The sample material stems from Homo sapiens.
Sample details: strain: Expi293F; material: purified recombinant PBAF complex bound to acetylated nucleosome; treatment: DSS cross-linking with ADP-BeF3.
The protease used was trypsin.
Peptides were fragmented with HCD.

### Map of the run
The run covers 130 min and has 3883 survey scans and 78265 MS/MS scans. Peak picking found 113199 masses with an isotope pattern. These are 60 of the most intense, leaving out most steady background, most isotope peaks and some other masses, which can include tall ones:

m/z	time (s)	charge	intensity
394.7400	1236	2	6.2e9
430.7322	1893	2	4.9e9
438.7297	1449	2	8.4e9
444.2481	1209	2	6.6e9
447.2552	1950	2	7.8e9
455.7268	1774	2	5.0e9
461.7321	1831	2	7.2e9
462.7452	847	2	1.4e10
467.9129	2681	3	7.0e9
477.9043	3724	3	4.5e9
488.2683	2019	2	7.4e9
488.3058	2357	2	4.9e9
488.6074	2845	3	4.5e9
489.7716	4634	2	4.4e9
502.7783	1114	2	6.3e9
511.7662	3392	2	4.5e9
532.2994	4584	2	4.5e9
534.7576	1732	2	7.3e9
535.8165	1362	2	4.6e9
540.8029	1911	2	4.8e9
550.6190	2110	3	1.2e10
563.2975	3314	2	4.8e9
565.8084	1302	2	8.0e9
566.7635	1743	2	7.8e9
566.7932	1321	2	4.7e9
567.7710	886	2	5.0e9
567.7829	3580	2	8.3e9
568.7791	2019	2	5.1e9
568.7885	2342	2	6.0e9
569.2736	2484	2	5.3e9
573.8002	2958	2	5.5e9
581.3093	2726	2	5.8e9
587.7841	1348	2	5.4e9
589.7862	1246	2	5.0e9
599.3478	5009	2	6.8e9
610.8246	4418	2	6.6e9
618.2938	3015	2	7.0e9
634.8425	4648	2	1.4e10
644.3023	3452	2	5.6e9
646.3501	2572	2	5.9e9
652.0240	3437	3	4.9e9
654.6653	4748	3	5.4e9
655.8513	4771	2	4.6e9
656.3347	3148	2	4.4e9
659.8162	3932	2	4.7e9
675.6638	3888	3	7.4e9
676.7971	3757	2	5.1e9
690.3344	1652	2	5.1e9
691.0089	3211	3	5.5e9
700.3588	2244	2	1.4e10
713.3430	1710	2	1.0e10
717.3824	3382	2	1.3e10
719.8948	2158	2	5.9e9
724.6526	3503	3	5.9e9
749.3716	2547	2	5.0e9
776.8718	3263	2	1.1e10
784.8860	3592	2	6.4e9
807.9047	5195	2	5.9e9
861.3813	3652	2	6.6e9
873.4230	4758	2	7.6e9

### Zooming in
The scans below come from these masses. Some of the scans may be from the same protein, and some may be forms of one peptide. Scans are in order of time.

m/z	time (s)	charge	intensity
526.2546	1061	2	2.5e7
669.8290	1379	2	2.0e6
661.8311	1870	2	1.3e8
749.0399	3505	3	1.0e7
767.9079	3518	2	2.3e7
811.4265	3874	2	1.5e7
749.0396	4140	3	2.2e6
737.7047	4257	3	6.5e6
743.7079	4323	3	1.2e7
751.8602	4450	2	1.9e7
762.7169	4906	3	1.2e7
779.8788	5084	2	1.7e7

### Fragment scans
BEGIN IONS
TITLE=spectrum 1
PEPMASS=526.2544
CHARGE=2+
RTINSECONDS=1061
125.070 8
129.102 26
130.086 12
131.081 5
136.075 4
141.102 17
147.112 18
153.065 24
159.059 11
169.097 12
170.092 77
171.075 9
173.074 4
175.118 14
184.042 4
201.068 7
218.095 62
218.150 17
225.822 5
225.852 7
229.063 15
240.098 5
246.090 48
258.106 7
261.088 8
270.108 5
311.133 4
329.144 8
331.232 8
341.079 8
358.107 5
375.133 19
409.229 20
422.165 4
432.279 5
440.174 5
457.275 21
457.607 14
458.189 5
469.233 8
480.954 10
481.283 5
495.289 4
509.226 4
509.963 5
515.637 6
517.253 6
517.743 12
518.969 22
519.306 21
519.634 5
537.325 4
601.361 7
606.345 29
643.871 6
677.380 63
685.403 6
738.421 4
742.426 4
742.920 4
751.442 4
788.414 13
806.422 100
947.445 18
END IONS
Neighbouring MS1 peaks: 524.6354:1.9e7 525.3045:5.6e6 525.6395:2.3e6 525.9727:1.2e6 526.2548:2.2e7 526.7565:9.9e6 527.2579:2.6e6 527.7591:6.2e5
What each peak is:
y1-18: 129.10
y1-17: 130.09
y1: 147.11
a2: 218.10
y2: 218.15
b2-17: 229.06
b2: 246.09
int. ME: 261.09
y3: 331.23
b3-17: 358.11
b3: 375.13
y4: 432.28
y9^2: 469.23
precursor-18^2: 517.25
precursor-17^2: 517.74
y5: 519.31
y6: 606.35
y7: 677.38
y8-18: 788.41
y8: 806.42
Suggested sequence: NMEASSTLAK, very strong

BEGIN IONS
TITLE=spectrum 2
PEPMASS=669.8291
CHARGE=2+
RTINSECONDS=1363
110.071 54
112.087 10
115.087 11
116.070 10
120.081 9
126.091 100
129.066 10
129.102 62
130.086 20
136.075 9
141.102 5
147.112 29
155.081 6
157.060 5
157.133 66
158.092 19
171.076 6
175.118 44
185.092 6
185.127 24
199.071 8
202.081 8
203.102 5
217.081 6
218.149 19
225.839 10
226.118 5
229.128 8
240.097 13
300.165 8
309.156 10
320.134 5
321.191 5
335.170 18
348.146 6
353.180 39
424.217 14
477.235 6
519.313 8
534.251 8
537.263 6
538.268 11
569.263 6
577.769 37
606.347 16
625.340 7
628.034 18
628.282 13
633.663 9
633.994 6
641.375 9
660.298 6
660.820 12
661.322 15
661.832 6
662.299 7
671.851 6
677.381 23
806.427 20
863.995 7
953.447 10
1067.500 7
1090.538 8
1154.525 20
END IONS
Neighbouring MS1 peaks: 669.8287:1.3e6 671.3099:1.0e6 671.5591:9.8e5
Compared with scan 1, this peptide measures about 287.15 Da heavier. Recurring here: that scan's y1, y2, y5, y6, y7 and y8.
What each peak is:
y1-18: 129.10
y1-17: 130.09
y1: 147.11
a2: 157.13
b2: 185.13
y2: 218.15
y9^2: 477.24
y5: 519.31
y10^2: 534.25
y11-17^2: 569.26
y11^2: 577.77
y6: 606.35
precursor-18^2: 660.82
precursor-17^2: 661.32
y7: 677.38
y8: 806.43
y9: 953.45
y10: 1067.50
y11-64: 1090.54
y11: 1154.53
Suggested sequence: AISNM[Oxidation]EASSTLAK, very strong

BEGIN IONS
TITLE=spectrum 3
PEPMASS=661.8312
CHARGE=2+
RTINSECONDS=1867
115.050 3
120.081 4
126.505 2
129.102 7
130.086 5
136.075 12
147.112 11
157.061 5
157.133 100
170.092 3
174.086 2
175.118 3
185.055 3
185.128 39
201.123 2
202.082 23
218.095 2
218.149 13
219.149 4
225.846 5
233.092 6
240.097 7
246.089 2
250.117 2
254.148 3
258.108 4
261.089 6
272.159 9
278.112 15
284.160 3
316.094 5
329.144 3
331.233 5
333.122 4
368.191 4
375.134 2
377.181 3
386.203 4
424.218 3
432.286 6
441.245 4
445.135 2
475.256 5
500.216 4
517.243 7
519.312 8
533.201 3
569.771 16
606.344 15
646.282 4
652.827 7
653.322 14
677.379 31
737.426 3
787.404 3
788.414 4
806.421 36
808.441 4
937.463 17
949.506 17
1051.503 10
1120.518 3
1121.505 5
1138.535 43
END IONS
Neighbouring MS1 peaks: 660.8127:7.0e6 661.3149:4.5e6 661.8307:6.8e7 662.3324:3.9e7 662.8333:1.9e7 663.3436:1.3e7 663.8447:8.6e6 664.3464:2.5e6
Relative to scan 2, this peptide measures about 16.00 Da lighter. Shared peaks include scan 2's b2, y1, y2, y5, y6, y7 and y8. Shifted by that mass, divided by the ion's charge: scan 2's y9 to 937.46, y10 to 1051.50, y11 to 1138.54, y11^2 to 569.77.
What each peak is:
y1-18: 129.10
y1-17: 130.09
y1: 147.11
a2: 157.13
int. SN-28: 174.09
b2: 185.13
y2-17: 201.12
int. SN: 202.08
int. NM-28: 218.10
y2: 218.15
int. ME-28: 233.09
int. NM: 246.09
b3-18: 254.15
int. ME: 261.09
b3: 272.16
y3: 331.23
int. SNM: 333.12
b4-18: 368.19
int. NME: 375.13
b4: 386.20
b5-17: 500.22
b5: 517.24
y5: 519.31
y11^2: 569.77
y6: 606.34
b6: 646.28
precursor-18^2: 652.83
precursor-17^2: 653.32
y7: 677.38
y8-18: 788.41
y8: 806.42
y9: 937.46
y10: 1051.50
y11-18: 1120.52
y11-17: 1121.51
y11: 1138.54
Suggested sequence: AISNMEASSTLAK, very strong

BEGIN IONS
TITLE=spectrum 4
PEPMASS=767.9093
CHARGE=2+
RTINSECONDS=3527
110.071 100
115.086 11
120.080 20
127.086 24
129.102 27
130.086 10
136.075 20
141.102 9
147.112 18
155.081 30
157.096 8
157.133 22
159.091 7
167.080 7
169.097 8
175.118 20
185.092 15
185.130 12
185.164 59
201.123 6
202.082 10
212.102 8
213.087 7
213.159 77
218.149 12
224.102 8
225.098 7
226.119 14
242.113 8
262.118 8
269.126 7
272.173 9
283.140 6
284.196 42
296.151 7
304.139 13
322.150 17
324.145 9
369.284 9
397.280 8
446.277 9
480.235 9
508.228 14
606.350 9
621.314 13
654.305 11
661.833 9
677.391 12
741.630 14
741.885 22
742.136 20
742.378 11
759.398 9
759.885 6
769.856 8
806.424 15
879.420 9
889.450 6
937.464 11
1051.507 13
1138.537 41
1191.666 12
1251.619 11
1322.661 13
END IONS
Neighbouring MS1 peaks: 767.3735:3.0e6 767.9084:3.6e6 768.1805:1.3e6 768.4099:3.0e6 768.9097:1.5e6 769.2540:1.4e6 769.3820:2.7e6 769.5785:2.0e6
Compared with scan 3, this peptide measures about 212.16 Da heavier. Recurring here: that scan's y1, y2, y6, y8, y9, y10 and y11. Moved by the same mass: that scan's b2 to 397.28 (b4 here).
What each peak is:
y1-18: 129.10
y1-17: 130.09
y1: 147.11
a2: 185.16
y2-17: 201.12
b2: 213.16
y2: 218.15
b3: 284.20
a4: 369.28
b4: 397.28
y6: 606.35
y13^2: 661.83
precursor-17^2: 759.40
y8: 806.42
y9: 937.46
y10: 1051.51
y11: 1138.54
y12: 1251.62
y13: 1322.66
Suggested sequence: VLAISNMEASSTLAK, very strong

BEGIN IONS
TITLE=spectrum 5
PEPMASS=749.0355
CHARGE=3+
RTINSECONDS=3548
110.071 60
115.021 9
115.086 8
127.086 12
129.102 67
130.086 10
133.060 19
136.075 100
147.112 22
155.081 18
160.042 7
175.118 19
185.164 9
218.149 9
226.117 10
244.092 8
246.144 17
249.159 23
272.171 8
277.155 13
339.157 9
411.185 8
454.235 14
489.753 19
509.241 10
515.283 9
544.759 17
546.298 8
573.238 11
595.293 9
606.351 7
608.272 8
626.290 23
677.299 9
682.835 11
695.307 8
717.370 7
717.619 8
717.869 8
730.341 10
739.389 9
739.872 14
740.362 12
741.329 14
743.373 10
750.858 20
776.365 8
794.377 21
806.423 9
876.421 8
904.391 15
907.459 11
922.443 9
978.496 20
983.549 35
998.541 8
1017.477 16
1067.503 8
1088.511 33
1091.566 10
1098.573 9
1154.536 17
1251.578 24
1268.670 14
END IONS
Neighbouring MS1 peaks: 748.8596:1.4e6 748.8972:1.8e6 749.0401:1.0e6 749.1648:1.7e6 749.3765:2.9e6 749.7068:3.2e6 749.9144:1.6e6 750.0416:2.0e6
Relative to scan 2, this peptide measures about 906.44 Da heavier. Recurring here: scan 2's y1, y2, y6, y8, y10 and y11.
What each peak is:
immonium H: 110.07
y1-18: 129.10
y1-17: 130.09
y1: 147.11
y2: 218.15
b6-18^2: 339.16
b8^2: 454.24
b9^2: 489.75
b10^2: 546.30
y6: 606.35
b5: 608.27
b6-18: 677.30
b6: 695.31
y14-18^2: 717.37
y14-18^2 isotope: 717.87
precursor-17^3: 743.37
b7-18: 776.37
b7: 794.38
y8: 806.42
b8: 907.46
b9: 978.50
y10: 1067.50
y11: 1154.54
Suggested sequence: HENNLSVLAISNM[Oxidation]EASSTLAK, very strong

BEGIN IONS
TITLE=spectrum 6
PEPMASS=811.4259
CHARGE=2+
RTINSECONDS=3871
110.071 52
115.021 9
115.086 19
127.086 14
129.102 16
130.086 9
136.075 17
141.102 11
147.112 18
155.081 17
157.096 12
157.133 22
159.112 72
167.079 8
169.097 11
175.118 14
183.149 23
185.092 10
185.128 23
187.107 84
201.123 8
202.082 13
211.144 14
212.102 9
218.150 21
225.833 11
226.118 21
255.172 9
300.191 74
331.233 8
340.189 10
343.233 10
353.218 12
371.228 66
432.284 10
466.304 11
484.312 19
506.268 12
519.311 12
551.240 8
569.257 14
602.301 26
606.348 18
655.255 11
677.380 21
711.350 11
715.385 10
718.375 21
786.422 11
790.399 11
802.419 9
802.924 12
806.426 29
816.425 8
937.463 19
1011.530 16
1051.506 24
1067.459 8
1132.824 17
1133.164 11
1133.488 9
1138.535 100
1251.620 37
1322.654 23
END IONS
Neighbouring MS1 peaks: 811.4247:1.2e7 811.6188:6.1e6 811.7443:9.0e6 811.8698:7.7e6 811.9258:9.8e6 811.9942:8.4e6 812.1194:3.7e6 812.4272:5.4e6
Against scan 4, this peptide measures about 87.03 Da heavier. The peaks in common include that scan's y2, y6, y8, y9, y10, y11, y12 and y13. Shifted by that mass: scan 4's b2 to 300.19 (b3 here), b3 to 371.23 (b4 here), b4 to 484.31 (b5 here).
What each peak is:
y1-18: 129.10
y1-17: 130.09
y1: 147.11
int. LA-28: 157.13
a2: 159.11
b2-18: 169.10
int. LA: 185.13
b2: 187.11
y2-17: 201.12
int. SN: 202.08
y2: 218.15
b3: 300.19
y3: 331.23
a4: 343.23
b4-18: 353.22
b4: 371.23
y4: 432.28
b5-18: 466.30
b5: 484.31
y5: 519.31
y6: 606.35
y7: 677.38
y14^2: 718.38
precursor-18^2: 802.42
precursor-18^2 isotope: 802.92
y8: 806.43
b8: 816.43
y9: 937.46
y10: 1051.51
y11: 1138.54
y12: 1251.62
y13: 1322.65
Suggested sequence: SVLAISNMEASSTLAK, very strong

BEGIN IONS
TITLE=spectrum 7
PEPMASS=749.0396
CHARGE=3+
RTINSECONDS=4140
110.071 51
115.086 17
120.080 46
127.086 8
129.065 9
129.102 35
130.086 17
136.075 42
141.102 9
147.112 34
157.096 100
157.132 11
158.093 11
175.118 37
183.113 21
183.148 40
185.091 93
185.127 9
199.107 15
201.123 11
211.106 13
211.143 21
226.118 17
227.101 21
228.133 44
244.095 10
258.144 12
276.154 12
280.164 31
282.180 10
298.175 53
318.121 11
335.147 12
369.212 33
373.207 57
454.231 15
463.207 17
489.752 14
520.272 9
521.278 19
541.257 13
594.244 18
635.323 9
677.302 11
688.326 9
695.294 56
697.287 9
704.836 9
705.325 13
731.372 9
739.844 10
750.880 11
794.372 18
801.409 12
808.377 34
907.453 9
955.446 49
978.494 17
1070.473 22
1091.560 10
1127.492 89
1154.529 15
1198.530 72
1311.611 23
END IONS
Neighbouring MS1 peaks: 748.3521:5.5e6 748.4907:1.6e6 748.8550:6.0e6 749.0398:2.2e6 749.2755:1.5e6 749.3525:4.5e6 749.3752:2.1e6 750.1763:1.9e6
The same precursor as scan 5, but 10 min later. Recurring here: that scan's b7, b8, b8^2, b9, b9^2, y1 and y11.
What each peak is:
immonium H: 110.07
y1-18: 129.10
y1-17: 130.09
y1: 147.11
y2-17: 201.12
b8^2: 454.23
b9^2: 489.75
b6-18: 677.30
b7: 794.37
b8: 907.45
b9: 978.49
y11: 1154.53
Suggested sequence: HENNLSVLAISNM[Oxidation]EASSTLAK, strong

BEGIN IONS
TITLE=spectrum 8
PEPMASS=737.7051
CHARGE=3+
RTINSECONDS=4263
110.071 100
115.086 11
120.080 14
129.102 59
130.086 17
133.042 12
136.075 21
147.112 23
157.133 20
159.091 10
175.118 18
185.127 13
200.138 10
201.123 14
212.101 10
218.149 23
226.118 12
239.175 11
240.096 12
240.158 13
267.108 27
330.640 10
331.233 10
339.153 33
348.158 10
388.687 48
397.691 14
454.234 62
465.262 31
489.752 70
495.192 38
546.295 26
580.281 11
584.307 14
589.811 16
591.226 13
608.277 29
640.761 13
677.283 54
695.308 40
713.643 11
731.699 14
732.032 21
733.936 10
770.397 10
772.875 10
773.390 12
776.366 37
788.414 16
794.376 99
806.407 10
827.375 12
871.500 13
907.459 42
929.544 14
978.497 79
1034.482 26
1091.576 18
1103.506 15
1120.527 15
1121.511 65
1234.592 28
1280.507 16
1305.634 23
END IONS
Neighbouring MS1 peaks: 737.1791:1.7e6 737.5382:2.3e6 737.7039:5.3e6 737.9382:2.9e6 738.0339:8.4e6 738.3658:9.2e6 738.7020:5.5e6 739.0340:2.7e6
What each peak is:
immonium H: 110.07
y1-18: 129.10
y1-17: 130.09
y1: 147.11
int. LA-28: 157.13
int. LA: 185.13
y2-18: 200.14
y2-17: 201.12
y2: 218.15
b2: 267.11
y3: 331.23
b6-18^2: 339.15
b6^2: 348.16
b7-18^2: 388.69
b7^2: 397.69
b8^2: 454.23
b9^2: 489.75
b4: 495.19
b10^2: 546.30
a5: 580.28
b11^2: 589.81
b5: 608.28
b6: 695.31
precursor-18^3: 731.70
precursor-17^3: 732.03
y8-18: 770.40
b7-18: 776.37
y8: 788.41
b7: 794.38
b8: 907.46
b9: 978.50
b10: 1091.58
y11-17: 1103.51
y11: 1120.53
Suggested sequence: HENNLSVLAISNMEASST[Dehydrated]LAK, very weak; HENNLSVLAISNMEAS[Dehydrated]STLAK, very weak; HENNLSVLAISNMEASS[Dehydrated]TLAK, very weak; HENNLSVLAISNME[Dehydrated]ASSTLAK, very weak
These differ only in where the modification sits.

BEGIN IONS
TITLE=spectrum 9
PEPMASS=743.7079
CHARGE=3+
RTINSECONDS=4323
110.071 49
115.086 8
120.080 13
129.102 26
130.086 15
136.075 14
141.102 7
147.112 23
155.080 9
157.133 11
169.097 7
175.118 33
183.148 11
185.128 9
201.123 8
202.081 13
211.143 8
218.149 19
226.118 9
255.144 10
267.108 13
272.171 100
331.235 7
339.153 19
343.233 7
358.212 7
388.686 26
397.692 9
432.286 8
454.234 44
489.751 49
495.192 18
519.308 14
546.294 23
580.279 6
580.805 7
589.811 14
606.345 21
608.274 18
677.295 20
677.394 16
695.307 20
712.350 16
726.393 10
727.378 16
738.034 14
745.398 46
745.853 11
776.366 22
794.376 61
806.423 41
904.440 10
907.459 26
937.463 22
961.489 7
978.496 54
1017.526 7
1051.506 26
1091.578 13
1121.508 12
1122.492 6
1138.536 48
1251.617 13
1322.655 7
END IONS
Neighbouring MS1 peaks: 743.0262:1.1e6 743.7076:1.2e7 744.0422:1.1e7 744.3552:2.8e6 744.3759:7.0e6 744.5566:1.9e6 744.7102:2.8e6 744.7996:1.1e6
Against scan 5, this peptide measures about 15.98 Da lighter. Shared peaks include that scan's b8^2, b9, b9^2, b10^2, y1, y2, y6 and y8. Shifted by that mass: scan 5's y10 to 1051.51, y11 to 1138.54.
What each peak is:
immonium H: 110.07
y1-18: 129.10
y1-17: 130.09
y1: 147.11
int. LA-28: 157.13
int. LA: 185.13
y2-17: 201.12
int. SN: 202.08
y2: 218.15
b2: 267.11
y3: 331.24
b6-18^2: 339.15
b7-18^2: 388.69
b7^2: 397.69
b8^2: 454.23
b9^2: 489.75
b4: 495.19
y5: 519.31
b10^2: 546.29
a5: 580.28
b11-18^2: 580.81
b11^2: 589.81
y6: 606.35
b5: 608.27
b6-18: 677.30
b6: 695.31
b13^2: 712.35
precursor-17^3: 738.03
b7-18: 776.37
b7: 794.38
y8: 806.42
b8: 907.46
y9: 937.46
b9: 978.50
y10: 1051.51
b10: 1091.58
y11-17: 1121.51
y11: 1138.54
y12: 1251.62
y13: 1322.66
Suggested sequence: HENNLSVLAISNMEASSTLAK, very strong

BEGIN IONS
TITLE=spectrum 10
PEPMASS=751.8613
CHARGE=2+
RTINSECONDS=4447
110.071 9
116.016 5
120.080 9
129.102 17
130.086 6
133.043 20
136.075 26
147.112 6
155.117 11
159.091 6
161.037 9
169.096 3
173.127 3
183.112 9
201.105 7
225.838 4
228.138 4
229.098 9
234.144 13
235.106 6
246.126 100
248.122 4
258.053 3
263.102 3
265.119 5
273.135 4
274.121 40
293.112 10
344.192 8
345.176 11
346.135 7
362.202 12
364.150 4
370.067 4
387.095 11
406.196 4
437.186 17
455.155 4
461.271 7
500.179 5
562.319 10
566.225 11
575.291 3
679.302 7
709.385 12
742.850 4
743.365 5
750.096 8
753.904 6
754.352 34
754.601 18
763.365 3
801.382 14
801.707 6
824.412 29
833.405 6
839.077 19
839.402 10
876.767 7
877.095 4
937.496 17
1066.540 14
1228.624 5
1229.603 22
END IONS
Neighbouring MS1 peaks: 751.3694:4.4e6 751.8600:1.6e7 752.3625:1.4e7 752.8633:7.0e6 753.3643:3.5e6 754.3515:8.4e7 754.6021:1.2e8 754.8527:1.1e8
What each peak is:
immonium F: 120.08
y1-18: 129.10
y1-17: 130.09
a1: 133.04
immonium Y: 136.08
y1: 147.11
y2: 234.14
int. N[Deamidated]F-28: 235.11
a2: 246.13
int. N[Deamidated]F: 263.10
int. YE-28: 265.12
b2: 274.12
int. YE: 293.11
y3-18: 344.19
y3-17: 345.18
y3: 362.20
int. N[Deamidated]FT: 364.15
int. LYE: 406.20
b3: 437.19
y4: 461.27
y5: 562.32
b4: 566.23
y6: 709.39
precursor-18^2: 742.85
y7: 824.41
y8: 937.50
y9: 1066.54
y10: 1229.60
Suggested sequence: C[Carbamidomethyl]LYELN[Deamidated]FTVQSK, very strong

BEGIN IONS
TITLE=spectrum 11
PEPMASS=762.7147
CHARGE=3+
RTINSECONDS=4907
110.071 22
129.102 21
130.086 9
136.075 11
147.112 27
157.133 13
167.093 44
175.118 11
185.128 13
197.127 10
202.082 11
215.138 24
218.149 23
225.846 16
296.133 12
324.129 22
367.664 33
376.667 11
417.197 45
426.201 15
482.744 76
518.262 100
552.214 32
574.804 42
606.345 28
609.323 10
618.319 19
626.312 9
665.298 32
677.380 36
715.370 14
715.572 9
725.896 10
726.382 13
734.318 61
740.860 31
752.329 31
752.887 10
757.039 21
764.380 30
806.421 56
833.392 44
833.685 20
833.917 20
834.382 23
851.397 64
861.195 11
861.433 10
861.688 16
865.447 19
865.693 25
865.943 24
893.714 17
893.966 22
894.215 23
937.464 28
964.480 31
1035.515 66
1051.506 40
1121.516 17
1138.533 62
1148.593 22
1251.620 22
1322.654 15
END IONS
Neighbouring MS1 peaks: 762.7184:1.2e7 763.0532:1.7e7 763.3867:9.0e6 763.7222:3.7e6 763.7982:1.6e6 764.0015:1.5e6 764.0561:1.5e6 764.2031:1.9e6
Compared with scan 9, the neutral mass is about 57.02 Da heavier. Recurring here: that scan's y2, y6, y8, y9, y10, y11, y12 and y13. Moved by the same mass: scan 9's b2 to 324.13, b4 to 552.21, b5 to 665.30, b6 to 752.33, b7 to 851.40.
What each peak is:
immonium H: 110.07
y1-18: 129.10
y1-17: 130.09
y1: 147.11
int. LA-28: 157.13
a1: 167.09
int. LA: 185.13
int. TL-18: 197.13
int. SN: 202.08
int. TL: 215.14
y2: 218.15
a2: 296.13
b2: 324.13
b6-18^2: 367.66
b6^2: 376.67
b7-18^2: 417.20
b7^2: 426.20
b8^2: 482.74
b9^2: 518.26
b4: 552.21
b10^2: 574.80
y6: 606.35
b11^2: 618.32
y12^2: 626.31
b5: 665.30
y7: 677.38
b6-18: 734.32
b13^2: 740.86
b6: 752.33
precursor-17^3: 757.04
y8: 806.42
b7-18: 833.39
b7: 851.40
y9: 937.46
b8: 964.48
b9: 1035.52
y10: 1051.51
y11-17: 1121.52
y11: 1138.53
b10: 1148.59
y12: 1251.62
y13: 1322.65
Suggested sequence: H[Carbamidomethyl]ENNLSVLAISNMEASSTLAK, weak; HE[Carbamidomethyl]NNLSVLAISNMEASSTLAK, very weak
These differ only in where the modification sits.

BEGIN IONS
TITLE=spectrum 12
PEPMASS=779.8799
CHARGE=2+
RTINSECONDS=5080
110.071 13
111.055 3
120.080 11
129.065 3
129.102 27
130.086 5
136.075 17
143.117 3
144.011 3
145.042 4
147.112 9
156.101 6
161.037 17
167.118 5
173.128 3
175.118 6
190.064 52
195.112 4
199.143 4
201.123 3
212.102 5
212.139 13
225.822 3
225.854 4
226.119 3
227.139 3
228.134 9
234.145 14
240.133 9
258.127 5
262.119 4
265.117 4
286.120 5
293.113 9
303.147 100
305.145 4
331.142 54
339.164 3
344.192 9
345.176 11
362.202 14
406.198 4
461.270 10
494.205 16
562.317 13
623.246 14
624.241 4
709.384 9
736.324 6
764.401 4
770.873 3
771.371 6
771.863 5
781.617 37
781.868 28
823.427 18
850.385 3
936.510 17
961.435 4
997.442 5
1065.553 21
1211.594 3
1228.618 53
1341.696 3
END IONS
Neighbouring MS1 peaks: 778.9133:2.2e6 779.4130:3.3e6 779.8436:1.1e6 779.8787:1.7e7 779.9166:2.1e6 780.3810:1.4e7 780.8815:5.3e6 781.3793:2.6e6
Against scan 10, the neutral mass is about 56.04 Da heavier. The peaks in common include scan 10's y1, y2, y3, y4, y5 and y6.
What each peak is:
immonium F: 120.08
y1-18: 129.10
y1-17: 130.09
immonium Y: 136.08
y1: 147.11
int. TV-28: 173.13
a1: 190.06
int. TV: 201.12
int. LN: 228.13
y2: 234.15
int. NF: 262.12
int. YE-28: 265.12
int. YE: 293.11
a2: 303.15
b2: 331.14
y3-18: 344.19
y3-17: 345.18
y3: 362.20
int. LYE: 406.20
y4: 461.27
b3: 494.21
y5: 562.32
b4: 623.25
y6: 709.38
b5: 736.32
precursor-18^2: 770.87
precursor-17^2: 771.37
y7: 823.43
y8: 936.51
b7: 997.44
y9: 1065.55
y10-17: 1211.59
y10: 1228.62
y11: 1341.70
Suggested sequence: [Carbamidomethyl]-C[Carbamidomethyl]LYELNFTVQSK, moderate

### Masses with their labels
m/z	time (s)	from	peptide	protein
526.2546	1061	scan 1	NMEASSTLAK	ARID2
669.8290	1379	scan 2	AISNM[Oxidation]EASSTLAK	ARID2
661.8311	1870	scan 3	AISNMEASSTLAK	ARID2
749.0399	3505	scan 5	HENNLSVLAISNM[Oxidation]EASSTLAK	ARID2
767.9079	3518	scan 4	VLAISNMEASSTLAK	ARID2
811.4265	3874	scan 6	SVLAISNMEASSTLAK	ARID2
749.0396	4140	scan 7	HENNLSVLAISNM[Oxidation]EASSTLAK	ARID2
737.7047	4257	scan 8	HENNLSVLAISNMEASST[Dehydrated]LAK (site uncertain)	ARID2
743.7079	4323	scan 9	HENNLSVLAISNMEASSTLAK	ARID2
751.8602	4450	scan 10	C[Carbamidomethyl]LYELN[Deamidated]FTVQSK	ARID2
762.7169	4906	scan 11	H[Carbamidomethyl]ENNLSVLAISNMEASSTLAK (uncertain)	ARID2, if the peptide is right
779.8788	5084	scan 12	[Carbamidomethyl]-C[Carbamidomethyl]LYELNFTVQSK (uncertain)	ARID2, if the peptide is right

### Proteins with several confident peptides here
- Scans 1, 2, 3, 4, 5, 6, 7, 8, 9 and 10: 6 peptides of AT-rich interactive domain-containing protein 2 (ARID2, Q68CP9). These scans cover residues 1793-1825 of its 1835 residues. Scans 11 and 12 may belong here too.